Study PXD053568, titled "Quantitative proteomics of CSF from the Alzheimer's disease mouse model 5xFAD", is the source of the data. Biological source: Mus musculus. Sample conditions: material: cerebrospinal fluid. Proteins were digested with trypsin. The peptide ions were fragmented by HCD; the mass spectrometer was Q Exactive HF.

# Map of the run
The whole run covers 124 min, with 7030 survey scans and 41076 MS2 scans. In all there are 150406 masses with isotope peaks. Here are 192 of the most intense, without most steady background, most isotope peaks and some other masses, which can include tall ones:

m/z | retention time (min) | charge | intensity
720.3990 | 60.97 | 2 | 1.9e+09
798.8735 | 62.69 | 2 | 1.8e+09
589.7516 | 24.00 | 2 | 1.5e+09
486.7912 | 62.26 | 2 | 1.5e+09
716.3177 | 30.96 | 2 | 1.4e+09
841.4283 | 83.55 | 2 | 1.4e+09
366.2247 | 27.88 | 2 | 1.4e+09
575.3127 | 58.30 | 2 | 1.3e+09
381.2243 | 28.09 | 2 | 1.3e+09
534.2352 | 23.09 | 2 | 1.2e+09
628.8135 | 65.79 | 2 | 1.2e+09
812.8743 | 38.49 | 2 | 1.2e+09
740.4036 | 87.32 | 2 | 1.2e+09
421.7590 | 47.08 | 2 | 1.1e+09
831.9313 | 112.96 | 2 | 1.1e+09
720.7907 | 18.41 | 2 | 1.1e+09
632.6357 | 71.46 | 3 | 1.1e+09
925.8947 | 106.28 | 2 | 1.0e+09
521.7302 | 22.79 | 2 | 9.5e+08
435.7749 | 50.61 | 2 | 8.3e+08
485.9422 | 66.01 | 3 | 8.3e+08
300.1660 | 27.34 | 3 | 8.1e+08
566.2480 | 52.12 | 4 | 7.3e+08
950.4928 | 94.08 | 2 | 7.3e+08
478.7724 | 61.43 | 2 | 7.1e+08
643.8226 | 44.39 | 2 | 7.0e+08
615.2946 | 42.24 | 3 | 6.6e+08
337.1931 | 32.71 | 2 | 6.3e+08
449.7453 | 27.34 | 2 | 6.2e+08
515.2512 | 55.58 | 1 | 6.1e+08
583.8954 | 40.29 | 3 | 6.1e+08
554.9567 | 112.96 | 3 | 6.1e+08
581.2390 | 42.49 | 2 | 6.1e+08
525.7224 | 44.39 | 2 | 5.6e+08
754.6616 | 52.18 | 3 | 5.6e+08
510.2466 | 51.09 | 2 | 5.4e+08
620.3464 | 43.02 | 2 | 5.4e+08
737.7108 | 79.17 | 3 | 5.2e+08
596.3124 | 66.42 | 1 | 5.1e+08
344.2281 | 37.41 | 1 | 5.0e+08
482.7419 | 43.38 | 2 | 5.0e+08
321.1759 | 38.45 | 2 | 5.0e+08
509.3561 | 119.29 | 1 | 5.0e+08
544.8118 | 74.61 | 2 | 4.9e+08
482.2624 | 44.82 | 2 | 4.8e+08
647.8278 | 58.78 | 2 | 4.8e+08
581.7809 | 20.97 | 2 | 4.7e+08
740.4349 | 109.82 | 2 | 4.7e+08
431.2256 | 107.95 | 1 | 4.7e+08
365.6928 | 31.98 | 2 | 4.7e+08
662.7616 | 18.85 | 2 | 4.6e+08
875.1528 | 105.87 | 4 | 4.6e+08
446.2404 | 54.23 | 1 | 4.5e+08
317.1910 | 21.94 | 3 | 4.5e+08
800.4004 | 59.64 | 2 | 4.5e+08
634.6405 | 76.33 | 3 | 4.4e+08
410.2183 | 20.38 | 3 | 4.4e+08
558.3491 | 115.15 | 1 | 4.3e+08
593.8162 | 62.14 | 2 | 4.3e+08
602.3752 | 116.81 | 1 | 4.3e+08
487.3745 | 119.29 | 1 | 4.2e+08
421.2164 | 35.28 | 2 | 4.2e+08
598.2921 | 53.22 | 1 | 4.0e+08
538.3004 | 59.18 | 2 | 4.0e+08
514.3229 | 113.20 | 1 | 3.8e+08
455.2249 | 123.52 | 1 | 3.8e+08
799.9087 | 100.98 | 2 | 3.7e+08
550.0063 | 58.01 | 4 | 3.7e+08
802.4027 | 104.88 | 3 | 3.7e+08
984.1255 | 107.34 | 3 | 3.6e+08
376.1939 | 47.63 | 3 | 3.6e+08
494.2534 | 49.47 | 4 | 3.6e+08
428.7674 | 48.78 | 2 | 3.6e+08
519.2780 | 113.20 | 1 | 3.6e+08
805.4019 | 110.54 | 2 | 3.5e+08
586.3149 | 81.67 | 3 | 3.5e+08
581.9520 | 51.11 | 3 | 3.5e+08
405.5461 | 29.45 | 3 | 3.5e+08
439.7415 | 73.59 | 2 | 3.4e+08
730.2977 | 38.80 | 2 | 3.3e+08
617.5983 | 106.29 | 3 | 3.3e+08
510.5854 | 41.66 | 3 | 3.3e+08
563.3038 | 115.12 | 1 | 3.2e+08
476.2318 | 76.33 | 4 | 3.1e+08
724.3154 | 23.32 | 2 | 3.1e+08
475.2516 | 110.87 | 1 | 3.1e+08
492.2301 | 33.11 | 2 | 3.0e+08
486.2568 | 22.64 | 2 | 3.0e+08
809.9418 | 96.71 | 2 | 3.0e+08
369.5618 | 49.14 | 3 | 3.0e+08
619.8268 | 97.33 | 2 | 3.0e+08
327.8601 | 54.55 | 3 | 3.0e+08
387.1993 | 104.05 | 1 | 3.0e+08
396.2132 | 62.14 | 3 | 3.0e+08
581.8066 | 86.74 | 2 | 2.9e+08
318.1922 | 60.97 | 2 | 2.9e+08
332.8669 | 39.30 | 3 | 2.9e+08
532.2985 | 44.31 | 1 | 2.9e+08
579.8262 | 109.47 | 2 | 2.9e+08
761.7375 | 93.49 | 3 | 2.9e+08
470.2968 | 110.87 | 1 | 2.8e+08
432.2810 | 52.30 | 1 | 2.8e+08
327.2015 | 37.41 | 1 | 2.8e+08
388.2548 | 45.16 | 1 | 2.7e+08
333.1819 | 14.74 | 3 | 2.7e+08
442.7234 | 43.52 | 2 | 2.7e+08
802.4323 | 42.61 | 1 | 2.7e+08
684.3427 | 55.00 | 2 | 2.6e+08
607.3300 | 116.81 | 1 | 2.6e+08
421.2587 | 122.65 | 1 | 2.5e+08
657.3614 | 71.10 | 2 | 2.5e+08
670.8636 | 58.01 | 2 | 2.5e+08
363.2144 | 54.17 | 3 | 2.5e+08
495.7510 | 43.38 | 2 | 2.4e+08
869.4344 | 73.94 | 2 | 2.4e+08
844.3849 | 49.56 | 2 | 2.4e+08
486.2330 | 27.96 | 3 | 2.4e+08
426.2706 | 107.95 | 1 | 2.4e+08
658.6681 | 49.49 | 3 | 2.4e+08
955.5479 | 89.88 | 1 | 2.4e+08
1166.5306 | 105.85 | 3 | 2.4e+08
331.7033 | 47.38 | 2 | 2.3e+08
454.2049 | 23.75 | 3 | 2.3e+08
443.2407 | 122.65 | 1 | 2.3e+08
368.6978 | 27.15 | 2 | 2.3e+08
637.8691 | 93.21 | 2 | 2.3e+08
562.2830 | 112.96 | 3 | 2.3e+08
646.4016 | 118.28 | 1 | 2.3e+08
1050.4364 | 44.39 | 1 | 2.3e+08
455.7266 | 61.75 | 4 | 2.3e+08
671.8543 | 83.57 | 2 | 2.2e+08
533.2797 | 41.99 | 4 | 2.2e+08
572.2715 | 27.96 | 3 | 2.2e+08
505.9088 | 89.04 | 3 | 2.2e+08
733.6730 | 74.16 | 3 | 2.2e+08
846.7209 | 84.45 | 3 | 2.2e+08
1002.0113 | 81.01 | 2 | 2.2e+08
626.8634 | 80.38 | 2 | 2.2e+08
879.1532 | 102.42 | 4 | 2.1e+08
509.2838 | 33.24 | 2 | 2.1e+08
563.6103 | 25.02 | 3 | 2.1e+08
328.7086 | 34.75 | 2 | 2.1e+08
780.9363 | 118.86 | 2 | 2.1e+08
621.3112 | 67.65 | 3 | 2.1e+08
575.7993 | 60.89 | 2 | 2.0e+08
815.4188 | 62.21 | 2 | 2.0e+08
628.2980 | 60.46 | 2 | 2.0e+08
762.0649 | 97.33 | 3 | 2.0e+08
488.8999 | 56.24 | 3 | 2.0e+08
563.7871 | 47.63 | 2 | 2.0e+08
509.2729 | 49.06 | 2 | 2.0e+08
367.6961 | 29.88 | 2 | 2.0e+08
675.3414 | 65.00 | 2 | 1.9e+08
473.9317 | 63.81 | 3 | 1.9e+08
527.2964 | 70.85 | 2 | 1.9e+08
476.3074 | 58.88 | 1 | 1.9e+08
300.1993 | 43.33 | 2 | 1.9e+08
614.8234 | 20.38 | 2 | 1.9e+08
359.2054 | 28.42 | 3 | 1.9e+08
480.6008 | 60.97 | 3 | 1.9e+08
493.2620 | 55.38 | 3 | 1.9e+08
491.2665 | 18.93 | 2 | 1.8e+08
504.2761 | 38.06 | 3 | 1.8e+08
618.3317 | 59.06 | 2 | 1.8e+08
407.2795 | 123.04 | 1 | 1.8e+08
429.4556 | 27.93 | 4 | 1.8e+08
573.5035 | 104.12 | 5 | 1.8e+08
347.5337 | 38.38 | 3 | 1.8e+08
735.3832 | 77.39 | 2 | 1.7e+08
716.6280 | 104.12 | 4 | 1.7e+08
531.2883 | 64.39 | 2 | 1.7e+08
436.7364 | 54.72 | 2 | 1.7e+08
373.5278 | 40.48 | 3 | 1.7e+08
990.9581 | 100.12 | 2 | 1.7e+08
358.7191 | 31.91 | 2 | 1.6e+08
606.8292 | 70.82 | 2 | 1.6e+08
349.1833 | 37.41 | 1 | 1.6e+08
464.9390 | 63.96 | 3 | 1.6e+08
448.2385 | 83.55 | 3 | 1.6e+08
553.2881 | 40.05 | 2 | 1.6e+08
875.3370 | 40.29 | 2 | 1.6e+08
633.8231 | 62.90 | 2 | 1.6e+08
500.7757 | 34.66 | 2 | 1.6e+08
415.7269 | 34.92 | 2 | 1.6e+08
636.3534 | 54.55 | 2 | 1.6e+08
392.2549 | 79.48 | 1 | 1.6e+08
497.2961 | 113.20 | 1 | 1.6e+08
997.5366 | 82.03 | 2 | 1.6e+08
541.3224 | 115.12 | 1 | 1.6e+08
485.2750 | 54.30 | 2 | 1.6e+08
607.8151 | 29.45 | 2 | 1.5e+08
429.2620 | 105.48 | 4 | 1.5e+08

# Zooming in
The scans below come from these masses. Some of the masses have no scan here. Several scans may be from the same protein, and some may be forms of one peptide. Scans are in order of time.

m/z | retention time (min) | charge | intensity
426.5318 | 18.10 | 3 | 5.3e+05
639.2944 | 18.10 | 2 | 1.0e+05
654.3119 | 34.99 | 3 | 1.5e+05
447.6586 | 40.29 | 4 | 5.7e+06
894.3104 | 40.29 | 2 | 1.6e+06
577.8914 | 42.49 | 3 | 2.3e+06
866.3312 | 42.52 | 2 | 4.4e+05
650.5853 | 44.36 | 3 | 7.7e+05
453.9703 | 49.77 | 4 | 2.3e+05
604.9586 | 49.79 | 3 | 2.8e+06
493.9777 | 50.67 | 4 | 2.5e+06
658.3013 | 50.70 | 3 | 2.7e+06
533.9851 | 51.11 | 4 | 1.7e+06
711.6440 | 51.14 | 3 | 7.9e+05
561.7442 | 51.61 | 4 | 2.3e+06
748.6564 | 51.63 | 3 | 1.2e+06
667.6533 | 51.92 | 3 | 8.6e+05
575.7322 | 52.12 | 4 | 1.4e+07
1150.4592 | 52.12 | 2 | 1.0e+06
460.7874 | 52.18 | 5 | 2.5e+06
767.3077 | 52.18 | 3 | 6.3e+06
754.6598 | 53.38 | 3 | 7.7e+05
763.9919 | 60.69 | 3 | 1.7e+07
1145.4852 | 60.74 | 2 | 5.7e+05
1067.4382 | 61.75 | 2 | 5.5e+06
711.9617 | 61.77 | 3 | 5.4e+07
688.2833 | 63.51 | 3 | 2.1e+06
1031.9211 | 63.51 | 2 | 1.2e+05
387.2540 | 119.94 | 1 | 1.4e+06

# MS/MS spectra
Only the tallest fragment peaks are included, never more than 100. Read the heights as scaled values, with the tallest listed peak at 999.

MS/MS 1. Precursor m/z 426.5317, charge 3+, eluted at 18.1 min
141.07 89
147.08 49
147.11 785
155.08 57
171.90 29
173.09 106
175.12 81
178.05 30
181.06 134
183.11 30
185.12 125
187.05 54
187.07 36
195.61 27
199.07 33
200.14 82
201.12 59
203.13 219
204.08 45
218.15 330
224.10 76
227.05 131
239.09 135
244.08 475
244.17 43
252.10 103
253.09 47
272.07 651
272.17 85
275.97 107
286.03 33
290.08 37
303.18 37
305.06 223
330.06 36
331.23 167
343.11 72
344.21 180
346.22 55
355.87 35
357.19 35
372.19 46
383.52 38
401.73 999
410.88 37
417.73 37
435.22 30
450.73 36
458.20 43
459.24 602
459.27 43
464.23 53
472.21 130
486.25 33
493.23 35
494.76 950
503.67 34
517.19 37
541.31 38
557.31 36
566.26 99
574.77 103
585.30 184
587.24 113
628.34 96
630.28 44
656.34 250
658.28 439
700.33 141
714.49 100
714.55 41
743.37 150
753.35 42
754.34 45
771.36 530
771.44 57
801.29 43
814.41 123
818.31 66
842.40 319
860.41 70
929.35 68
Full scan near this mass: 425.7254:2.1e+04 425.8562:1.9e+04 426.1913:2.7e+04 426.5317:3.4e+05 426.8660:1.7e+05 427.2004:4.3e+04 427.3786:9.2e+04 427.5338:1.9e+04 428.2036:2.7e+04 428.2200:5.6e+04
Explained peaks: 401.73 (y7(2+)), 494.76 (y9(2+)), 147.11 (y1), 272.07 (b2-H2O), 459.24 (y8(2+)), 218.15 (y2), 344.21 (y6(2+)), 331.23 (y3), 472.21 (int. DRAE), 574.77 (y10(2+)), 566.26 (y10-NH3(2+)), 200.14 (y2-H2O), 343.11 (b3-H2O), 929.35 (b8-H2O), 818.31 (b7), 201.12 (y2-NH3), 458.20 (int. ADDR), 801.29 (b7-NH3), 383.52 (y10(3+)), 290.08 (b2), 187.07 (int. AD), 450.73 (y8-NH3(2+)), 357.19 (int. RAE)
First choice: EC[Carbamidomethyl]ADDRAELAK, probability 0.99

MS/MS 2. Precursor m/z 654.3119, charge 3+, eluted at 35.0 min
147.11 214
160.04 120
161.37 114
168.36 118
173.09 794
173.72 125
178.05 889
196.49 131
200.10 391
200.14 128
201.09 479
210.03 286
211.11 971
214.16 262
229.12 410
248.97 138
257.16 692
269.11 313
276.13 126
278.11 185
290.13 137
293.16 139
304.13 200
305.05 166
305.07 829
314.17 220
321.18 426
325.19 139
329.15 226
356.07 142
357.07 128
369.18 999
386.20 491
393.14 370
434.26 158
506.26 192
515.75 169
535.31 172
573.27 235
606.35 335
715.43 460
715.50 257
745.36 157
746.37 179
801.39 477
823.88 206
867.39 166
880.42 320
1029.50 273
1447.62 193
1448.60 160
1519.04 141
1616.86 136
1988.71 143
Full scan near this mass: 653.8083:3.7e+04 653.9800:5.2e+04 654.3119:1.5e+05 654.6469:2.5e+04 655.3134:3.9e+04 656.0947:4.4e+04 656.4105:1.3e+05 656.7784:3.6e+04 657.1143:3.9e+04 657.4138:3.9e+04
Explained peaks: 173.09 (a2), 201.09 (b2), 321.18 (y3), 606.35 (y6), 880.42 (y15(2+)), 314.17 (b3), 147.11 (y1), 823.88 (y14(2+)), 1447.62 (y12), 535.31 (y5), 434.26 (y4)
First choice: AELAKYM[Oxidation]C[Carbamidomethyl]ENQATISSK picked at isotope +1, probability 0.99

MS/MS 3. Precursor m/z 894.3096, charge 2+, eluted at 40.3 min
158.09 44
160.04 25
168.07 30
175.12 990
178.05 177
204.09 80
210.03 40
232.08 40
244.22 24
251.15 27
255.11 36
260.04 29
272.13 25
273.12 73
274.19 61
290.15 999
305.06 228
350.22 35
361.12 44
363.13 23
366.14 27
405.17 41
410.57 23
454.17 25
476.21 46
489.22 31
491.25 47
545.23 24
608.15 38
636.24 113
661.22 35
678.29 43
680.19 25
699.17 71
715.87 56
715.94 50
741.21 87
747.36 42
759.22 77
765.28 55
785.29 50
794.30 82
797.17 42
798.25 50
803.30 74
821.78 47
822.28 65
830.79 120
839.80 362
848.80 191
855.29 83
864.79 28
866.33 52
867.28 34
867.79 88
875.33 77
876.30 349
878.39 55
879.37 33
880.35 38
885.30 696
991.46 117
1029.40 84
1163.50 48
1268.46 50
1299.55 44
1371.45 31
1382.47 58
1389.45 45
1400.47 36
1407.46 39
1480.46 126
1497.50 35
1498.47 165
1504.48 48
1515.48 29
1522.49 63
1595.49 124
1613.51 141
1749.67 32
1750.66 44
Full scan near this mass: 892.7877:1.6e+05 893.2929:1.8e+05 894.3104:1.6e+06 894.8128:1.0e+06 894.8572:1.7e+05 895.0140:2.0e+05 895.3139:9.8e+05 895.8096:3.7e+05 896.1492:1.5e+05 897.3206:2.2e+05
Explained peaks: 290.15 (y2), 175.12 (y1), 885.30 (parent-H2O(2+)), 1498.47 (b12), 1613.51 (b13), 1480.46 (b12-H2O), 1595.49 (b13-H2O), 991.46 (y8), 636.24 (y5), 273.12 (y2-NH3), 765.28 (y6), 798.25 (b13-H2O(2+)), 1163.50 (y10), 476.21 (y4), 361.12 (int. EC[Carbamidomethyl]A), 158.09 (y1-NH3), 797.17 (b6), 405.17 (y3), 232.08 (int. C[Carbamidomethyl]A), 272.13 (y2-H2O), 545.23 (y9-NH3(2+))
First choice: EC[Carbamidomethyl]C[Carbamidomethyl]HGDLLEC[Carbamidomethyl]ADDR, carrying a calcium ion in place of two protons (+37.947 Da) at an undetermined site, probability 0.90

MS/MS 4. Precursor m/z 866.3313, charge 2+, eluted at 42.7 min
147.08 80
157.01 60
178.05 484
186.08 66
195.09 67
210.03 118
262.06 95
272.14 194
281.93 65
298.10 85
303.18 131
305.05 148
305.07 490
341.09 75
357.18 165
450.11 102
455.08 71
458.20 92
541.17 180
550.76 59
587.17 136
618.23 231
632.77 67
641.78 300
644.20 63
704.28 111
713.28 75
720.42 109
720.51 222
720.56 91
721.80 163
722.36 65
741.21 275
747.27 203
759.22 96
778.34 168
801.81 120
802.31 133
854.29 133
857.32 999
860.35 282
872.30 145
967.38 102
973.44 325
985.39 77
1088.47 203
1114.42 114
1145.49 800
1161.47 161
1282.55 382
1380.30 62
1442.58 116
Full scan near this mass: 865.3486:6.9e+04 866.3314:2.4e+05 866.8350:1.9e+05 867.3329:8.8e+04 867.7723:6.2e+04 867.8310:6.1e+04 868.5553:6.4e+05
Explained peaks: 857.32 (parent-H2O(2+)), 1145.49 (y10), 1282.55 (y11), 973.44 (y8), 641.78 (y11(2+)), 860.35 (y7), 741.21 (b6-H2O), 618.23 (y5), 747.27 (y6), 1088.47 (y9), 272.14 (y2), 721.80 (y12(2+)), 872.30 (b7), 587.17 (b4), 854.29 (b7-H2O), 802.31 (y13(2+) 13C), 801.81 (y13(2+)), 1442.58 (y12), 1114.42 (b9), 450.11 (b3), 967.38 (b8-H2O), 759.22 (b6), 458.20 (y4), 298.10 (int. C[Carbamidomethyl]H), 985.39 (b8), 713.28 (y12-NH3(2+)), 195.09 (int. HG), 632.77 (y11-H2O(2+)), 644.20 (b5)
First choice: EC[Carbamidomethyl]C[Carbamidomethyl]HGDLLEC[Carbamidomethyl]ADD[Dehydrated]R, probability 0.85

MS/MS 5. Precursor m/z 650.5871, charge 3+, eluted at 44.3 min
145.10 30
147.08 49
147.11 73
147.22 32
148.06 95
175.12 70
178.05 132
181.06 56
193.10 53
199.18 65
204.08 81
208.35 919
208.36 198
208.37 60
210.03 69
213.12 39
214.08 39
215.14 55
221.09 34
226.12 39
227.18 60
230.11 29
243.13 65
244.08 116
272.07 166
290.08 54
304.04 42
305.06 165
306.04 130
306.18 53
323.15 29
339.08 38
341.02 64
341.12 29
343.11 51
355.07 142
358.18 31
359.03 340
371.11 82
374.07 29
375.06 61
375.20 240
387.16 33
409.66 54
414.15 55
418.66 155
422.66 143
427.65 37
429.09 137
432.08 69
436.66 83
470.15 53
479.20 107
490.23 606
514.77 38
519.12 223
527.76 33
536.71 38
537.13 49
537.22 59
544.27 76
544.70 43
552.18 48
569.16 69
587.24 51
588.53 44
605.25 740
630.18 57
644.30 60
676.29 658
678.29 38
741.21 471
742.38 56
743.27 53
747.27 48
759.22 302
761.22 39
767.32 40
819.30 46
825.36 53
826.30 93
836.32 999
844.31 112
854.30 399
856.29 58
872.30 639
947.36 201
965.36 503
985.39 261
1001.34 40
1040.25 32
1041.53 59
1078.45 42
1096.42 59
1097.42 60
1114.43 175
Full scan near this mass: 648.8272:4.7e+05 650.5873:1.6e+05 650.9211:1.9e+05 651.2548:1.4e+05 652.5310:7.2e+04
Relative to scan 4, the neutral mass is about 218.09 Da heavier. The peaks in common include scan 4's b6, b7, b8 and b9. Moved by the same mass: that scan's y2 to 490.23 (y4 here), y4 to 676.29 (y6 here), y5 to 836.32 (y7 here), y6 to 965.36 (y8 here), y7 to 1078.45 (y9 here).
Explained peaks: 836.32 (y7), 605.25 (y5), 676.29 (y6), 872.30 (b7), 490.23 (y4), 965.36 (y8), 741.21 (b6-H2O), 854.30 (b7-H2O), 759.22 (b6), 985.39 (b8), 375.20 (y3), 947.36 (y8-H2O), 1114.43 (b9), 272.07 (b2-H2O), 418.66 (y7(2+)), 844.31 (a7), 148.06 (y1), 436.66 (b7(2+)), 371.11 (b6-H2O(2+)), 569.16 (b4-H2O), 243.13 (int. LE), 199.18 (int. LL-CO), 1097.42 (b9-H2O 13C), 227.18 (int. LL), 1096.42 (b9-H2O), 215.14 (int. LE-CO), 290.08 (b2), 409.66 (y7-H2O(2+)), 470.15 (int. C[Carbamidomethyl]HGD), 587.24 (y5-H2O), 819.30 (y7-NH3), 1078.45 (y9), 427.65 (b7-H2O(2+)), 387.16 (int. DDR), 358.18 (y3-NH3)
First choice: EC[Carbamidomethyl]C[Carbamidomethyl]HGDLLEC[Carbamidomethyl]ADDRAE, probability 0.99

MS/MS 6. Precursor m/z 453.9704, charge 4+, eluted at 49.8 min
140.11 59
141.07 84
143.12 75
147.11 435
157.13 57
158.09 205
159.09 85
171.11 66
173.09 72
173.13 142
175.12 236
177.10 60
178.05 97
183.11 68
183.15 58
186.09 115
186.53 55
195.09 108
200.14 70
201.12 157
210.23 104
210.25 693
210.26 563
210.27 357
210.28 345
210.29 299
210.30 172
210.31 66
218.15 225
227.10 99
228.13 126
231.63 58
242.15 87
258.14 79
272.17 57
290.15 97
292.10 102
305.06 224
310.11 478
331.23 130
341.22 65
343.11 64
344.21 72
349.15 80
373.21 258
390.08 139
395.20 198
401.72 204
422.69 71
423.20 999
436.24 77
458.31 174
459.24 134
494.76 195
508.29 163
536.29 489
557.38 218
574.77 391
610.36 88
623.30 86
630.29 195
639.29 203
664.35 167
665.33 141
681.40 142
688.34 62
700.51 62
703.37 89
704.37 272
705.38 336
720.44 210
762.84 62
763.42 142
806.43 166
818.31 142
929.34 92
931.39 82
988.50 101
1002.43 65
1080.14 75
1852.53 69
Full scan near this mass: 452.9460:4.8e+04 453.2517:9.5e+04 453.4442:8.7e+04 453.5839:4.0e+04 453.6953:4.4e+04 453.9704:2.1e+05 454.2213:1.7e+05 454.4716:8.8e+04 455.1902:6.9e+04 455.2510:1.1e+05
Compared with scan 1, this peptide measures about 535.28 Da heavier. The peaks in common include scan 1's y1, y2, y3, y6(2+), y7(2+), y8(2+), y9(2+) and y10(2+).
Explained peaks: 423.20 (b4), 536.29 (b5), 310.11 (b3), 147.11 (y1), 574.77 (y10(2+)), 218.15 (y2), 401.72 (y7(2+)), 639.29 (y11(2+)), 395.20 (a4), 630.29 (y11-H2O(2+)), 494.76 (y9(2+)), 508.29 (a5), 201.12 (y2-NH3), 665.33 (b6), 459.24 (y8(2+)), 331.23 (y3), 195.09 (b2), 292.10 (b3-H2O), 988.50 (y9), 344.21 (y6(2+)), 200.14 (y2-H2O)
First choice: HGDLLEC[Carbamidomethyl]ADDRAELAK, probability 0.99

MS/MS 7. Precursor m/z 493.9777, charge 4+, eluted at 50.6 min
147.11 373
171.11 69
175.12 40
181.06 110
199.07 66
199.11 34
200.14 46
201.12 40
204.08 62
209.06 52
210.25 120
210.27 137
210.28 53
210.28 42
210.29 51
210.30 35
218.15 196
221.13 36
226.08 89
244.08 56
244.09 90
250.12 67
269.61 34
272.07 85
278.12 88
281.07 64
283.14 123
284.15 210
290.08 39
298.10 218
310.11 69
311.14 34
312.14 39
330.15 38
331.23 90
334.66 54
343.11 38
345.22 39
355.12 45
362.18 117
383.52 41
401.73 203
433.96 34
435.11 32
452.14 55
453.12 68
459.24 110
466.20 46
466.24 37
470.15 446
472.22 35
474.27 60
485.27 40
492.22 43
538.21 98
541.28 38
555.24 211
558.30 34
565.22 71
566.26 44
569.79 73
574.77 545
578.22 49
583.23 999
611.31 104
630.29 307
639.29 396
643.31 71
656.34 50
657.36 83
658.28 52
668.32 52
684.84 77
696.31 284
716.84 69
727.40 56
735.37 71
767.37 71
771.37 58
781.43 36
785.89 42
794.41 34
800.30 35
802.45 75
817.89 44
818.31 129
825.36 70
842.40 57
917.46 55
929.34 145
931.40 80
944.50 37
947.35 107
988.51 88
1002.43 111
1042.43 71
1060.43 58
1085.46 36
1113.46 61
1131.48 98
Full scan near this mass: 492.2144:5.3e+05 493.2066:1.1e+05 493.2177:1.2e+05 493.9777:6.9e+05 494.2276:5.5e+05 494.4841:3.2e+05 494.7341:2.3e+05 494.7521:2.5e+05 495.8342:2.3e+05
Relative to scan 6, this peptide measures about 160.03 Da heavier. The peaks in common include that scan's y1, y2, y3, y7(2+), y8(2+), y9, y10(2+) and y11(2+). Shifted by that mass: scan 6's b2 to 355.12 (b3 here), b3 to 470.15 (b4 here), b4 to 583.23 (b5 here), b5 to 696.31 (b6 here), b6 to 825.36 (b7 here).
Explained peaks: 583.23 (b5), 574.77 (y10(2+)), 470.15 (b4), 639.29 (y11(2+)), 147.11 (y1), 630.29 (y11-H2O(2+)), 696.31 (b6), 298.10 (b2), 555.24 (a5), 401.73 (y7(2+)), 218.15 (y2), 459.24 (y8(2+)), 331.23 (y3), 988.51 (y9), 272.07 (int. EC[Carbamidomethyl]-H2O), 802.45 (y7), 565.22 (b5-H2O), 825.36 (b7), 310.11 (int. HGD), 917.46 (y8), 452.14 (b4-H2O), 200.14 (y2-H2O), 355.12 (b3), 566.26 (y10-NH3(2+)), 383.52 (y10(3+)), 201.12 (y2-NH3), 290.08 (int. EC[Carbamidomethyl]), 472.22 (int. DRAE)
First choice: C[Carbamidomethyl]HGDLLEC[Carbamidomethyl]ADDRAELAK, probability 0.99

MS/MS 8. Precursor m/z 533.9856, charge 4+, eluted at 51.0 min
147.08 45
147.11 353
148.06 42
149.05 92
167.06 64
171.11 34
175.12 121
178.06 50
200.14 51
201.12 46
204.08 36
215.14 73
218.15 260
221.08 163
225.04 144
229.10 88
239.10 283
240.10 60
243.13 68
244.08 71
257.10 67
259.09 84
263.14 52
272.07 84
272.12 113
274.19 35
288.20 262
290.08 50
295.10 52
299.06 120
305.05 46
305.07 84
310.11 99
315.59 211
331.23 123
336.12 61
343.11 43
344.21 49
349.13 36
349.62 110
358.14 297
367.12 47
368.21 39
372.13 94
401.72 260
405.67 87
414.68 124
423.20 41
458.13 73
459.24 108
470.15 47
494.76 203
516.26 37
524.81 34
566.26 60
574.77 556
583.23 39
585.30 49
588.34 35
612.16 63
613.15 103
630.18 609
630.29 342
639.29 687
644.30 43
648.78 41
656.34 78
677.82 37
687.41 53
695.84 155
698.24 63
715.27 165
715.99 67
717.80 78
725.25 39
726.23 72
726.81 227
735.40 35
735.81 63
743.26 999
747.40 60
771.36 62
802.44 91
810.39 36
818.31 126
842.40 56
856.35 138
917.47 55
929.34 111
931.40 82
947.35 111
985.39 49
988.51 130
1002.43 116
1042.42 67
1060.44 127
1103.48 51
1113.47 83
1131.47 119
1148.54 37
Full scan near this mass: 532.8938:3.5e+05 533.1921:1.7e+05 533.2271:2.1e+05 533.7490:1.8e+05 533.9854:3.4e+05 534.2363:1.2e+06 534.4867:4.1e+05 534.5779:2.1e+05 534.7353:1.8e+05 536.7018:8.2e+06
Against scan 7, this peptide measures about 160.03 Da heavier. Recurring here: that scan's y3, y7, y7(2+), y8, y8(2+), y9, y10(2+) and y11(2+). Shifted by that mass: scan 7's b2 to 458.13 (b3 here), b4 to 630.18 (b5 here), b5 to 743.26 (b6 here), b6 to 856.35 (b7 here), b7 to 985.39 (b8 here).
Explained peaks: 743.26 (b6), 639.29 (y11(2+)), 630.18 (b5), 574.77 (y10(2+)), 147.11 (y1), 630.29 (y11-H2O(2+)), 218.15 (y2), 401.72 (y7(2+)), 315.59 (b5(2+)), 494.76 (y9(2+)), 715.27 (a6), 695.84 (y12(2+)), 856.35 (b7), 988.51 (y9), 331.23 (y3), 459.24 (y8(2+)), 310.11 (int. HGD), 372.13 (b6(2+)), 802.44 (y7), 272.07 (int. EC[Carbamidomethyl]-H2O), 458.13 (b3), 215.14 (int. LE-CO), 243.13 (int. LE), 612.16 (b5-H2O), 566.26 (y10-NH3(2+)), 917.47 (y8), 687.41 (y6), 200.14 (y2-H2O), 290.08 (int. EC[Carbamidomethyl]), 344.21 (y6(2+)), 985.39 (b8), 470.15 (int. C[Carbamidomethyl]HGD), 201.12 (y2-NH3), 423.20 (int. HGDL), 725.25 (b6-H2O), 1148.54 (y10)
First choice: C[Carbamidomethyl]C[Carbamidomethyl]HGDLLEC[Carbamidomethyl]ADDRAELAK, probability 0.99

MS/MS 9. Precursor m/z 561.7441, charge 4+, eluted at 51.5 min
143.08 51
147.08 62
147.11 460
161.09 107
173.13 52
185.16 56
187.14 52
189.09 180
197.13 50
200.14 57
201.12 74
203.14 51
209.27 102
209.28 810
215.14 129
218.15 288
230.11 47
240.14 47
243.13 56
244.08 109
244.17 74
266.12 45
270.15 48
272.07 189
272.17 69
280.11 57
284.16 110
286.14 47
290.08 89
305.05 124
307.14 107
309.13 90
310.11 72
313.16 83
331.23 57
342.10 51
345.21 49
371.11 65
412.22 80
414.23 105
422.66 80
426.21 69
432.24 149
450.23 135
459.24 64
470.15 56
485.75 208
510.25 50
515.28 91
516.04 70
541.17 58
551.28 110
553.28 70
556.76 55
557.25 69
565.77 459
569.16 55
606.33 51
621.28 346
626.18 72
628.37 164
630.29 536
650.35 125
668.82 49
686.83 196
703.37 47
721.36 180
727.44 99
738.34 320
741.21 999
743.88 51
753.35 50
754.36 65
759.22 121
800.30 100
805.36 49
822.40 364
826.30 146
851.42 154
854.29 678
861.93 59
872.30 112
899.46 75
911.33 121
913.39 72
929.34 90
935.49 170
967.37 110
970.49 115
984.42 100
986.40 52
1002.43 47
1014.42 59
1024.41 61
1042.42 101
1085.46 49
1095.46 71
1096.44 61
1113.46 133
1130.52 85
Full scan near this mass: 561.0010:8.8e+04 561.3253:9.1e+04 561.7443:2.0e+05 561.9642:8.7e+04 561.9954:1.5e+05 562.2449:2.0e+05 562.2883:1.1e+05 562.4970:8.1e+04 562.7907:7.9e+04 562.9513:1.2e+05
Explained peaks: nothing assigned
First choice: unknown

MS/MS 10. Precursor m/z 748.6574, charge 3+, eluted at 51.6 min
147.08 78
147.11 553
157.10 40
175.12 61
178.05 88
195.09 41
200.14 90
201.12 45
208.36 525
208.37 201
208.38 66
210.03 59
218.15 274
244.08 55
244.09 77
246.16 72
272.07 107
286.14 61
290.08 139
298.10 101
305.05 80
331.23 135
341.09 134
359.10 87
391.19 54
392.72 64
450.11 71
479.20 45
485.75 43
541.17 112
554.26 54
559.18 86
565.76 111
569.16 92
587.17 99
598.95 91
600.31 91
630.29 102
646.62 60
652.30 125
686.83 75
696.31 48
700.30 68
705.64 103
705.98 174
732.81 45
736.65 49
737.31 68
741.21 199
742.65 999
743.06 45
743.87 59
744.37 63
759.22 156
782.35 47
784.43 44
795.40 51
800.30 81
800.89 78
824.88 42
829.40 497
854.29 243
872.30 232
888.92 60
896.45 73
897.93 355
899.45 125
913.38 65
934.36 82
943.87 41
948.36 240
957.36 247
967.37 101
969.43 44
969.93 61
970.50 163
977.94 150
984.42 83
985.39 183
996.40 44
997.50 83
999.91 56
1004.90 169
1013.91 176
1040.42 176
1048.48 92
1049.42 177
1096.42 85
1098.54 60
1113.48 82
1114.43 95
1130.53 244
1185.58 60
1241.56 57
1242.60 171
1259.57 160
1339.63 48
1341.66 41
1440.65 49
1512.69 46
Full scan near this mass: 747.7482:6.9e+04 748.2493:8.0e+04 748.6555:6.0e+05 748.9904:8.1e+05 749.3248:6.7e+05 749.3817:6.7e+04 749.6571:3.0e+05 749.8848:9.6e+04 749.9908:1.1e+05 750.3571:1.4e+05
Relative to scan 4, this peptide measures about 512.30 Da heavier. Shared peaks include scan 4's b3, b4, b6, b7, b8 and b9. Moved by the same mass, divided by the ion's charge: that scan's y2 to 784.43 (y7 here), y4 to 970.50 (y9 here), y5 to 1130.53 (y10 here), y6 to 1259.57 (y11 here), y11(2+) to 897.93 (y16(2+) here).
Explained peaks: 742.65 (parent-H2O(3+)), 147.11 (y1), 829.40 (y15(2+)), 897.93 (y16(2+)), 218.15 (y2), 957.36 (b16(2+)), 1130.53 (y10), 854.29 (b7-H2O), 948.36 (b16-H2O(2+)), 872.30 (b7), 741.21 (b6-H2O), 985.39 (b8), 1049.42 (b18(2+)), 1040.42 (b18-H2O(2+)), 1013.91 (b17(2+)), 705.98 (y18(3+) 13C), 1004.90 (b17-H2O(2+)), 970.50 (y9), 1259.57 (y11), 759.22 (b6), 977.94 (y17(2+)), 290.08 (b2), 331.23 (y3), 652.30 (y17(3+)), 899.45 (y8), 565.76 (y10(2+)), 272.07 (b2-H2O), 705.64 (y18(3+)), 630.29 (y11(2+)), 967.37 (b8-H2O), 298.10 (int. C[Carbamidomethyl]H), 587.17 (b4), 1114.43 (b9), 569.16 (b4-H2O), 598.95 (y16(3+)), 200.14 (y2-H2O), 559.18 (a4), 1096.42 (b9-H2O), 800.89 (y14(2+)), 686.83 (y12(2+)), 450.11 (b3), 392.72 (y7(2+)), 969.93 (y17-NH3(2+) 13C), 286.14 (int. GDL), 888.92 (y16-H2O(2+)), 1241.56 (y11-H2O), 201.12 (y2-NH3), 969.43 (y17-NH3(2+)), 784.43 (y7), 485.75 (y9(2+)), 195.09 (int. HG)
First choice: EC[Carbamidomethyl]C[Carbamidomethyl]HGDLLEC[Carbamidomethyl]ADD[Dehydrated]RAELAK, probability 0.60 / EC[Carbamidomethyl]C[Carbamidomethyl]HGDLLEC[Carbamidomethyl]ADDRAE[Dehydrated]LAK, probability 0.25
Same sequence; the site is what is uncertain.

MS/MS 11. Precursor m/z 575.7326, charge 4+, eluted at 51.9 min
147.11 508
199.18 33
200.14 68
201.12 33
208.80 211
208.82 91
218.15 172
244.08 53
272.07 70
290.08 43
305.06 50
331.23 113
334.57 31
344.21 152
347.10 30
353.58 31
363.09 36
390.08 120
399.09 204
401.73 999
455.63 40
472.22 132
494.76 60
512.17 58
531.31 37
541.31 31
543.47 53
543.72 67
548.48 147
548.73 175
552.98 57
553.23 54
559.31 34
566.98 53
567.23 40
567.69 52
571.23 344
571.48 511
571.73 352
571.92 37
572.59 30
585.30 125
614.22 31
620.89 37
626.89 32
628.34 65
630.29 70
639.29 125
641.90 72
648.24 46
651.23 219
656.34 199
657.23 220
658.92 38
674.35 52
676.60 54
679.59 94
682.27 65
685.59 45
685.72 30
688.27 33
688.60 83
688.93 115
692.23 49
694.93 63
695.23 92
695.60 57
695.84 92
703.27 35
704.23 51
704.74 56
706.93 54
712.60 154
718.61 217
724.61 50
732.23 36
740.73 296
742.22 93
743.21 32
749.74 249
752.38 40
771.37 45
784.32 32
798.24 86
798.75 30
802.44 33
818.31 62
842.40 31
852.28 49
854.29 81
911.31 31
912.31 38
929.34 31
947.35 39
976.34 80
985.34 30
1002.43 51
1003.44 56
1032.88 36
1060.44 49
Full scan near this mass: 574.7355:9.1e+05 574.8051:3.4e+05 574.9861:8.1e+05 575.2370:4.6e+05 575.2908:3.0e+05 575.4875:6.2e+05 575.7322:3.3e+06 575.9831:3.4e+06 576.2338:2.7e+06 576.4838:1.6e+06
Relative to scan 8, the neutral mass is about 166.99 Da heavier. The peaks in common include scan 8's y2, y3, y6(2+), y7, y7(2+), y9(2+), y11(2+) and y12(2+). Moved by the same mass, divided by the ion's charge: that scan's b5(2+) to 399.09 (b6(2+) here), b6(2+) to 455.63 (b7(2+) here).
Explained peaks: 401.73 (y7(2+)), 571.48 (parent-NH3(4+)), 147.11 (y1), 571.73 (parent-NH3(4+) 13C), 571.23 (parent-H2O(4+)), 740.73 (b12-H2O(2+)), 749.74 (b12(2+)), 657.23 (b16(3+)), 718.61 (b18(3+)), 399.09 (b6(2+)), 218.15 (y2), 344.21 (y6(2+)), 472.22 (int. DRAE), 639.29 (y11(2+)), 390.08 (b6-H2O(2+)), 331.23 (y3), 695.84 (y12(2+)), 976.34 (b16-H2O(2+)), 272.07 (b2-H2O), 630.29 (y11-H2O(2+)), 200.14 (y2-H2O), 543.72 (y18(4+) 13C), 694.93 (b17(3+)), 494.76 (y9(2+)), 512.17 (b8(2+)), 543.47 (y18(4+)), 567.69 (b9-H2O(2+)), 692.23 (b11(2+)), 290.08 (b2), 752.38 (y13(2+)), 455.63 (b7(2+)), 912.31 (b15-NH3(2+)), 571.92 (y15(3+)), 531.31 (y5), 1032.88 (b17-H2O(2+)), 201.12 (y2-NH3), 802.44 (y7), 614.22 (b15(3+)), 985.34 (b16(2+)), 347.10 (int. C[Carbamidomethyl]AD)
First choice: EC[Carbamidomethyl]C[Carbamidomethyl]HGDLLEC[Carbamidomethyl]ADDRAELAK with a calcium ion in place of two protons (+37.947 Da) (unlocalised), probability 0.90

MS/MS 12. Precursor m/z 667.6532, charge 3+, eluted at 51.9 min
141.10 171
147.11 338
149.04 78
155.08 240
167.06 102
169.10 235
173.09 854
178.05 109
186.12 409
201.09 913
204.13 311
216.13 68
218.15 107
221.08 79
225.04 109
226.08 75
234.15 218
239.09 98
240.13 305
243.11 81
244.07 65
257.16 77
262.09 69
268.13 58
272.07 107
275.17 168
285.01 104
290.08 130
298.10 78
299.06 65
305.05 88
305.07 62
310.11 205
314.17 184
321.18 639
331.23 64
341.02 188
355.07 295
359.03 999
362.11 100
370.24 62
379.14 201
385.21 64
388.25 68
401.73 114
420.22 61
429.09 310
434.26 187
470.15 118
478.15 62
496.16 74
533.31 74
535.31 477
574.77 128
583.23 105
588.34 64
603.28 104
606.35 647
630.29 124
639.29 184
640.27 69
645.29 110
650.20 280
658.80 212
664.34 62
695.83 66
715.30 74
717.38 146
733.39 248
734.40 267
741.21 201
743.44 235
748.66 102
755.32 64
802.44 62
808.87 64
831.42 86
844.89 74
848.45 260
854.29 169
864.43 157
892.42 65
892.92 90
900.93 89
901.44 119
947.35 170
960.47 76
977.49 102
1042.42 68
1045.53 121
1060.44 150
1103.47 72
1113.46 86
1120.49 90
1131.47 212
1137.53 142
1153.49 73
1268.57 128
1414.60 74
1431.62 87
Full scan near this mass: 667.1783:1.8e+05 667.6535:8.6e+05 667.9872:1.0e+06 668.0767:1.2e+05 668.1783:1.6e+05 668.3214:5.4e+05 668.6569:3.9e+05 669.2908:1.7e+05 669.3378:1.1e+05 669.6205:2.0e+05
Explained peaks: 201.09 (b2), 173.09 (a2), 606.35 (y6), 321.18 (y3), 535.31 (y5), 147.11 (y1), 734.40 (y7), 848.45 (y8), 733.39 (b6), 234.15 (y2), 434.26 (y4), 314.17 (b3), 864.43 (b7), 717.38 (y7-NH3), 1137.53 (y10), 290.08 (int. C[Carbamidomethyl]E), 1268.57 (y11), 901.44 (y15(2+) 13C), 272.07 (int. C[Carbamidomethyl]E-H2O), 977.49 (y9), 892.92 (y15-NH3(2+) 13C), 1120.49 (y10-NH3), 900.93 (y15(2+)), 1431.62 (y12), 831.42 (y8-NH3), 243.11 (int. NQ), 257.16 (int. AK[Carbamidomethyl]), 960.47 (y9-NH3), 533.31 (int. LAK[Carbamidomethyl]Y), 1414.60 (y12-NH3), 1153.49 (b9), 262.09 (int. C[Carbamidomethyl]E-CO), 216.13 (y2-H2O), 892.42 (y15-NH3(2+)), 588.34 (y6-H2O), 808.87 (y13(2+)), 385.21 (b4), 370.24 (int. LAK[Carbamidomethyl]), 420.22 (int. AK[Carbamidomethyl]Y)
First choice: AELAK[Carbamidomethyl]YMC[Carbamidomethyl]ENQATISSK, probability 0.90

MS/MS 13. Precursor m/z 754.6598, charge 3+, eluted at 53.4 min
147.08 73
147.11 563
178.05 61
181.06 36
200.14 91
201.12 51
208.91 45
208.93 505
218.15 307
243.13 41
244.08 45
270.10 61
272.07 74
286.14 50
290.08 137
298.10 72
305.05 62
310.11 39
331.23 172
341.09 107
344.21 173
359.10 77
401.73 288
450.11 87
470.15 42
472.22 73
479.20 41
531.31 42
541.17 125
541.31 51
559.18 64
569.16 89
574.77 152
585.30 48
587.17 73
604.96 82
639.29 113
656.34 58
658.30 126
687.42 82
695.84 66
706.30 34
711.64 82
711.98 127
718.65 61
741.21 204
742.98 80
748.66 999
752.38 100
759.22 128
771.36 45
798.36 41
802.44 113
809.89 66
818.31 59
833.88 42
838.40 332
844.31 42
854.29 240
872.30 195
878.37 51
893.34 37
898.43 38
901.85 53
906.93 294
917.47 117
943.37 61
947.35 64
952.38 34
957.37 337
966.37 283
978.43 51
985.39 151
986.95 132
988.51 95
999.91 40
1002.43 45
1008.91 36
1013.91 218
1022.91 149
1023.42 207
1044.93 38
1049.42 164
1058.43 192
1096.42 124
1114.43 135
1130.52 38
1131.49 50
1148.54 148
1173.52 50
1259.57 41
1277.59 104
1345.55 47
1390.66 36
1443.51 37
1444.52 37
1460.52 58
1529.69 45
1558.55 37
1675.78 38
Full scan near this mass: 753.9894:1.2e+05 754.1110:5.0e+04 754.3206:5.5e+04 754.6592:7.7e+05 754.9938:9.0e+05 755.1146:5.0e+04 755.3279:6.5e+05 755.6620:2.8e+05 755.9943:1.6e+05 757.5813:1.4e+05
Relative to scan 11, the neutral mass is about 37.94 Da lighter. Shared peaks include scan 11's y3, y5, y6(2+), y7, y7(2+), y11(2+), y12(2+) and y13(2+). Shifted by that mass, divided by the ion's charge: that scan's b16(2+) to 966.37.
Explained peaks: 748.66 (parent-H2O(3+)), 147.11 (y1), 957.37 (b16-H2O(2+)), 838.40 (y15(2+)), 218.15 (y2), 906.93 (y16(2+)), 401.73 (y7(2+)), 966.37 (b16(2+)), 854.29 (b7-H2O), 1013.91 (b17-H2O(2+)), 1023.42 (b17(2+) 13C), 741.21 (b6-H2O), 872.30 (b7), 1058.43 (b18(2+)), 344.21 (y6(2+)), 331.23 (y3), 1049.42 (b18-H2O(2+)), 574.77 (y10(2+)), 985.39 (b8), 1022.91 (b17(2+)), 1148.54 (y10), 290.08 (b2), 1114.43 (b9), 986.95 (y17(2+)), 759.22 (b6), 711.98 (y18(3+) 13C), 658.30 (y17(3+)), 1096.42 (b9-H2O), 917.47 (y8), 639.29 (y11(2+)), 802.44 (y7), 1277.59 (y11), 752.38 (y13(2+)), 988.51 (y9), 200.14 (y2-H2O), 569.16 (b4-H2O), 450.11 (b3), 711.64 (y18(3+)), 687.42 (y6), 604.96 (y16(3+)), 272.07 (b2-H2O), 472.22 (int. DRAE), 587.17 (b4), 298.10 (int. C[Carbamidomethyl]H), 695.84 (y12(2+)), 809.89 (y14(2+)), 559.18 (a4), 270.10 (int. C[Carbamidomethyl]H-CO), 1460.52 (b12), 901.85 (b15(2+)), 978.43 (y17-NH3(2+)), 201.12 (y2-NH3), 1131.49 (parent(2+)), 286.14 (int. GDL), 470.15 (int. C[Carbamidomethyl]HGD), 844.31 (a7), 531.31 (y5), 1259.57 (y11-H2O), 243.13 (int. LE), 310.11 (int. HGD), 1130.52 (y10-H2O), 893.34 (b15-NH3(2+)), 1390.66 (y12)
First choice: EC[Carbamidomethyl]C[Carbamidomethyl]HGDLLEC[Carbamidomethyl]ADDRAELAK, probability 0.99

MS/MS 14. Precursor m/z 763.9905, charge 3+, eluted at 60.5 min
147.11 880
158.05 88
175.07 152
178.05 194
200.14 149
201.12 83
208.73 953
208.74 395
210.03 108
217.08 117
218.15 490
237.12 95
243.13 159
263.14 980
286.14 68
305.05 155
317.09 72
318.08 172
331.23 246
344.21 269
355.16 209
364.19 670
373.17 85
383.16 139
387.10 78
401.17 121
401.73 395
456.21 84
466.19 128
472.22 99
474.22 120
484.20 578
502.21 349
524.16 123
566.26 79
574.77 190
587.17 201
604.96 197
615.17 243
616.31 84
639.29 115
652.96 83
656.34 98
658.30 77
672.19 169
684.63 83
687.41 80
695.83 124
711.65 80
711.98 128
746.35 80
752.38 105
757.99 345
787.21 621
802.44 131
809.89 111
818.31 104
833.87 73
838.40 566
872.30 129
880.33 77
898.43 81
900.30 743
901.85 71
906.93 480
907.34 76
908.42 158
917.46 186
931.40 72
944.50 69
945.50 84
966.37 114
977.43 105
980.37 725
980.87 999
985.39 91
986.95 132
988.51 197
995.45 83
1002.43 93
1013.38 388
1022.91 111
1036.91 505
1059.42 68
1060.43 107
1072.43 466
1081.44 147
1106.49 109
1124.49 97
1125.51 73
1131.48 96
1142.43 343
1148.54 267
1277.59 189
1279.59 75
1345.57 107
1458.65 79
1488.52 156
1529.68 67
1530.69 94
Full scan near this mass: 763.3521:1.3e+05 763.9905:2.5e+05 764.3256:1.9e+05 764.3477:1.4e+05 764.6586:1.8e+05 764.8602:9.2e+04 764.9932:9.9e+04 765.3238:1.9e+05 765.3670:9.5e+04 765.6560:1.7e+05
Compared with scan 13, the neutral mass is about 27.99 Da heavier. Shared peaks include that scan's y13(2+), y14(2+), y15(2+), y16(2+), y16(3+), y17(2+), y17(3+) and y18(3+). Shifted by that mass: scan 13's b2 to 318.08, b4 to 615.17, b6 to 787.21, b7 to 900.30, b8 to 1013.38.
Explained peaks: 980.87 (b16(2+) 13C), 147.11 (y1), 900.30 (b7), 980.37 (b16(2+)), 787.21 (b6), 838.40 (y15(2+)), 1036.91 (b17(2+)), 218.15 (y2), 906.93 (y16(2+)), 1072.43 (b18(2+)), 401.73 (y7(2+)), 1013.38 (b8), 757.99 (parent-H2O(3+)), 1142.43 (b9), 344.21 (y6(2+)), 1148.54 (y10), 331.23 (y3), 615.17 (b4), 587.17 (a4), 988.51 (y9), 604.96 (y16(3+)), 574.77 (y10(2+)), 1277.59 (y11), 917.46 (y8), 318.08 (b2), 672.19 (b5), 243.13 (int. LE), 1488.52 (b12), 200.14 (y2-H2O), 986.95 (y17(2+)), 802.44 (y7), 872.30 (a7), 711.98 (y18(3+) 13C), 695.83 (y12(2+)), 639.29 (y11(2+)), 809.89 (y14(2+)), 752.38 (y13(2+)), 472.22 (int. DRAE), 985.39 (a8), 158.05 (b1), 201.12 (y2-NH3), 898.43 (y16-NH3(2+)), 687.41 (y6), 711.65 (y18(3+)), 566.26 (y10-NH3(2+)), 658.30 (y17(3+)), 880.33 (b14(2+)), 907.34 (b15-NH3(2+)), 286.14 (int. GDL)
First choice: [Formyl]-EC[Carbamidomethyl]C[Carbamidomethyl]HGDLLEC[Carbamidomethyl]ADDRAELAK, probability 0.90

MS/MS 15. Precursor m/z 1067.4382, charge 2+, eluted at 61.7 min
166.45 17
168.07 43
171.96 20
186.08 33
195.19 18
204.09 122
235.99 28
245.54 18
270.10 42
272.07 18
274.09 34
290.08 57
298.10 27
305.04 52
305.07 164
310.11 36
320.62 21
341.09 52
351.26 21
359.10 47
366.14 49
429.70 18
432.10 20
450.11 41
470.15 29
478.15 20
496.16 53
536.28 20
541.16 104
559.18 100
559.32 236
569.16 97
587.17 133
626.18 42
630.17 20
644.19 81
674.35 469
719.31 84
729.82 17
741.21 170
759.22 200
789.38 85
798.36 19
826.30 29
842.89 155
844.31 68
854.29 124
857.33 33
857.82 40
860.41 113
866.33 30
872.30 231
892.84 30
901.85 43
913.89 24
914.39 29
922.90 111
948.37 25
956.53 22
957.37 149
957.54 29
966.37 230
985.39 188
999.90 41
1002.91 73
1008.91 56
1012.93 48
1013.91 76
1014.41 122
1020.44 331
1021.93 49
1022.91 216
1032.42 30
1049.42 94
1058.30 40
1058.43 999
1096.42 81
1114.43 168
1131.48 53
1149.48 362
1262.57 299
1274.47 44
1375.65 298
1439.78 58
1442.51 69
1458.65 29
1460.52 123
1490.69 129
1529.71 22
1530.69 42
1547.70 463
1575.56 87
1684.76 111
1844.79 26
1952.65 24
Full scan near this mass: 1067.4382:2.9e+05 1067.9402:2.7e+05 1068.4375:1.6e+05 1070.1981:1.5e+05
Relative to scan 13, this peptide measures about 128.10 Da lighter. The peaks in common include that scan's b6, b7, b8, b9, b12, b15(2+), b16(2+) and b17(2+). Moved by the same mass: that scan's y6 to 559.32 (y5 here), y7 to 674.35 (y6 here), y8 to 789.38 (y7 here), y9 to 860.41 (y8 here), y10 to 1020.44 (y9 here).
Explained peaks: 1058.43 (parent-H2O(2+)), 674.35 (y6), 1547.70 (y14), 1149.48 (y10), 1020.44 (y9), 1262.57 (y11), 1375.65 (y12), 559.32 (y5), 872.30 (b7), 966.37 (b16(2+)), 1022.91 (b17(2+)), 759.22 (b6), 985.39 (b8), 741.21 (b6-H2O), 1114.43 (b9), 842.89 (y15(2+)), 957.37 (b16-H2O(2+)), 587.17 (b4), 1490.69 (y13), 854.29 (b7-H2O), 1460.52 (b12), 1014.41 (b17-H2O(2+) 13C), 860.41 (y8), 922.90 (y16(2+)), 1684.76 (y15), 559.18 (a4), 569.16 (b4-H2O), 1575.56 (b13), 789.38 (y7), 1096.42 (b9-H2O), 644.19 (b5), 1013.91 (b17-H2O(2+)), 1002.91 (y17(2+)), 1442.51 (b12-H2O), 844.31 (a7), 290.08 (b2), 1131.48 (y10-H2O), 1274.47 (b10), 901.85 (b15(2+)), 626.18 (b5-H2O), 270.10 (int. C[Carbamidomethyl]H-CO), 450.11 (b3), 857.82 (b14-NH3(2+)), 310.11 (int. HGD), 857.33 (b14-H2O(2+)), 892.84 (b15-H2O(2+)), 866.33 (b14(2+)), 914.39 (y16-NH3(2+)), 470.15 (int. C[Carbamidomethyl]HGD), 298.10 (int. C[Carbamidomethyl]H), 1844.79 (y16), 913.89 (y16-H2O(2+)), 1529.71 (y14-H2O), 432.10 (b3-H2O), 272.07 (b2-H2O)
First choice: EC[Carbamidomethyl]C[Carbamidomethyl]HGDLLEC[Carbamidomethyl]ADDRAELA, probability 0.99

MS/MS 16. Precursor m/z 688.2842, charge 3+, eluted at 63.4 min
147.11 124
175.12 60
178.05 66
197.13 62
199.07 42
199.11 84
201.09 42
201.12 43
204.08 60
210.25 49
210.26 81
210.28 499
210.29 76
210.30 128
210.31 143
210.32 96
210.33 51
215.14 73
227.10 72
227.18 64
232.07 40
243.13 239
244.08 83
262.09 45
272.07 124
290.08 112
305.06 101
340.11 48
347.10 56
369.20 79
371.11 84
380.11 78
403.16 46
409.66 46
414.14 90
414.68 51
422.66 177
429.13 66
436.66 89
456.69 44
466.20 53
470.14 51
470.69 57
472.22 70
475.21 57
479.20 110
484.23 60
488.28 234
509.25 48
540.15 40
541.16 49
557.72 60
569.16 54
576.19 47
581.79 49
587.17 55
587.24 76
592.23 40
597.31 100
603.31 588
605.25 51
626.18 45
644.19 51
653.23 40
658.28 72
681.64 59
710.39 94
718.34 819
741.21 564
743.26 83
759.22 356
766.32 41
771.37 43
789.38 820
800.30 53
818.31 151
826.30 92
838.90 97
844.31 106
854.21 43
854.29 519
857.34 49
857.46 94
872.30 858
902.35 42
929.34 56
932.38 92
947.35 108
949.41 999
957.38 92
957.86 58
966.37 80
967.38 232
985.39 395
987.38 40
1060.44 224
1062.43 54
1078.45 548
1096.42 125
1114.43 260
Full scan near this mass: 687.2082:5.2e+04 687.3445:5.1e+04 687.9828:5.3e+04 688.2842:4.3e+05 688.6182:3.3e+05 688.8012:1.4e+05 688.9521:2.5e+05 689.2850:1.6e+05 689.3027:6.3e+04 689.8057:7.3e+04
Against scan 15, this peptide measures about 71.03 Da lighter. Shared peaks include that scan's b2, b4, b5, b6, b7, b8, b9 and b16(2+). Shifted by that mass: scan 15's y5 to 488.28 (y4 here), y6 to 603.31 (y5 here), y7 to 718.34 (y6 here), y8 to 789.38 (y7 here), y9 to 949.41 (y8 here).
Explained peaks: 949.41 (y8), 872.30 (b7), 789.38 (y7), 718.34 (y6), 603.31 (y5), 741.21 (b6-H2O), 1078.45 (y9), 854.29 (b7-H2O), 985.39 (b8), 759.22 (b6), 1114.43 (b9), 243.13 (y2-H2O), 488.28 (y4), 1060.44 (y9-H2O), 1096.42 (b9-H2O), 272.07 (b2-H2O), 290.08 (b2), 844.31 (a7), 932.38 (y8-NH3), 436.66 (b7(2+)), 371.11 (b6-H2O(2+)), 966.37 (b16(2+)), 380.11 (b6(2+)), 472.22 (int. DRAE), 227.18 (int. LL), 557.72 (b9(2+)), 204.08 (int. C[Carbamidomethyl]A-CO), 957.86 (b16-NH3(2+)), 475.21 (y8(2+)), 347.10 (int. C[Carbamidomethyl]AD), 587.17 (b4), 569.16 (b4-H2O), 466.20 (y8-H2O(2+)), 470.14 (int. C[Carbamidomethyl]HGD), 644.19 (b5), 403.16 (int. LEC[Carbamidomethyl]), 626.18 (b5-H2O), 262.09 (a2), 201.09 (int. AE), 232.07 (int. C[Carbamidomethyl]A)
First choice: EC[Carbamidomethyl]C[Carbamidomethyl]HGDLLEC[Carbamidomethyl]ADDRAEL, probability 0.99

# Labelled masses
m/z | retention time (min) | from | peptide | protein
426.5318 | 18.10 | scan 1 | EC[Carbamidomethyl]ADDRAELAK | Alb
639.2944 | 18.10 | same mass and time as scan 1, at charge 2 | EC[Carbamidomethyl]ADDRAELAK | Alb
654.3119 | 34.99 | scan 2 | AELAKYM[Oxidation]C[Carbamidomethyl]ENQATISSK picked at isotope +1 | Alb
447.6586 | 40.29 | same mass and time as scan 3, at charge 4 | EC[Carbamidomethyl]C[Carbamidomethyl]HGDLLEC[Carbamidomethyl]ADDR with a calcium ion in place of two protons (+37.947 Da); the site is not settled | Alb
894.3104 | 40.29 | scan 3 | EC[Carbamidomethyl]C[Carbamidomethyl]HGDLLEC[Carbamidomethyl]ADDR, carrying a calcium ion in place of two protons (+37.947 Da) at an undetermined site | Alb
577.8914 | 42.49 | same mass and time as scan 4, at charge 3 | EC[Carbamidomethyl]C[Carbamidomethyl]HGDLLEC[Carbamidomethyl]ADD[Dehydrated]R | Alb
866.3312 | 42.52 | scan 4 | EC[Carbamidomethyl]C[Carbamidomethyl]HGDLLEC[Carbamidomethyl]ADD[Dehydrated]R | Alb
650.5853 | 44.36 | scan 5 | EC[Carbamidomethyl]C[Carbamidomethyl]HGDLLEC[Carbamidomethyl]ADDRAE | Alb
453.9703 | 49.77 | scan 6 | HGDLLEC[Carbamidomethyl]ADDRAELAK | Alb
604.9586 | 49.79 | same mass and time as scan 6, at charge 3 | HGDLLEC[Carbamidomethyl]ADDRAELAK | Alb
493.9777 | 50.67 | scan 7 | C[Carbamidomethyl]HGDLLEC[Carbamidomethyl]ADDRAELAK | Alb
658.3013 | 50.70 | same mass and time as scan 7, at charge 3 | C[Carbamidomethyl]HGDLLEC[Carbamidomethyl]ADDRAELAK | Alb
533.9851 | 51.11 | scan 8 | C[Carbamidomethyl]C[Carbamidomethyl]HGDLLEC[Carbamidomethyl]ADDRAELAK | Alb
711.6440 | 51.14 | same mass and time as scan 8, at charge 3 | C[Carbamidomethyl]C[Carbamidomethyl]HGDLLEC[Carbamidomethyl]ADDRAELAK | Alb
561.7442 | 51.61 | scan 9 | unassigned | -
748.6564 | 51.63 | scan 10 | EC[Carbamidomethyl]C[Carbamidomethyl]HGDLLEC[Carbamidomethyl]ADD[Dehydrated]RAELAK (site uncertain) | Alb
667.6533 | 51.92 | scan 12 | AELAK[Carbamidomethyl]YMC[Carbamidomethyl]ENQATISSK | Alb
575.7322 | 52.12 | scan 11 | EC[Carbamidomethyl]C[Carbamidomethyl]HGDLLEC[Carbamidomethyl]ADDRAELAK with a calcium ion in place of two protons (+37.947 Da); the site is not settled | Alb
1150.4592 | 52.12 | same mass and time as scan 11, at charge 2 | EC[Carbamidomethyl]C[Carbamidomethyl]HGDLLEC[Carbamidomethyl]ADDRAELAK, carrying a calcium ion in place of two protons (+37.947 Da) at an undetermined site | Alb
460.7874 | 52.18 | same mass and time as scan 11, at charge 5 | EC[Carbamidomethyl]C[Carbamidomethyl]HGDLLEC[Carbamidomethyl]ADDRAELAK with a calcium ion in place of two protons (+37.947 Da); the site is not settled | Alb
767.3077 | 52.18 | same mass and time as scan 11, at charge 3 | EC[Carbamidomethyl]C[Carbamidomethyl]HGDLLEC[Carbamidomethyl]ADDRAELAK plus a calcium ion in place of two protons (+37.947 Da), site not determined | Alb
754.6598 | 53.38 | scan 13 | EC[Carbamidomethyl]C[Carbamidomethyl]HGDLLEC[Carbamidomethyl]ADDRAELAK | Alb
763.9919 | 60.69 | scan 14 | [Formyl]-EC[Carbamidomethyl]C[Carbamidomethyl]HGDLLEC[Carbamidomethyl]ADDRAELAK | Alb
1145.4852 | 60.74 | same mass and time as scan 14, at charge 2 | [Formyl]-EC[Carbamidomethyl]C[Carbamidomethyl]HGDLLEC[Carbamidomethyl]ADDRAELAK | Alb
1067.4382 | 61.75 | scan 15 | EC[Carbamidomethyl]C[Carbamidomethyl]HGDLLEC[Carbamidomethyl]ADDRAELA | Alb
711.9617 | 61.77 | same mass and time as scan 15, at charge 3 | EC[Carbamidomethyl]C[Carbamidomethyl]HGDLLEC[Carbamidomethyl]ADDRAELA | Alb
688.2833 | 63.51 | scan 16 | EC[Carbamidomethyl]C[Carbamidomethyl]HGDLLEC[Carbamidomethyl]ADDRAEL | Alb
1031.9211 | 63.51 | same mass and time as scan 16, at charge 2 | EC[Carbamidomethyl]C[Carbamidomethyl]HGDLLEC[Carbamidomethyl]ADDRAEL | Alb
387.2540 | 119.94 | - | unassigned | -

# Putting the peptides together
- Scans 1, 2, 3, 4, 5, 6, 7, 8, 10, 11, 12, 13, 14, 15 and 16: 10 peptides of Albumin (Alb, P07724). These scans cover residues 268-298 of its 608 residues.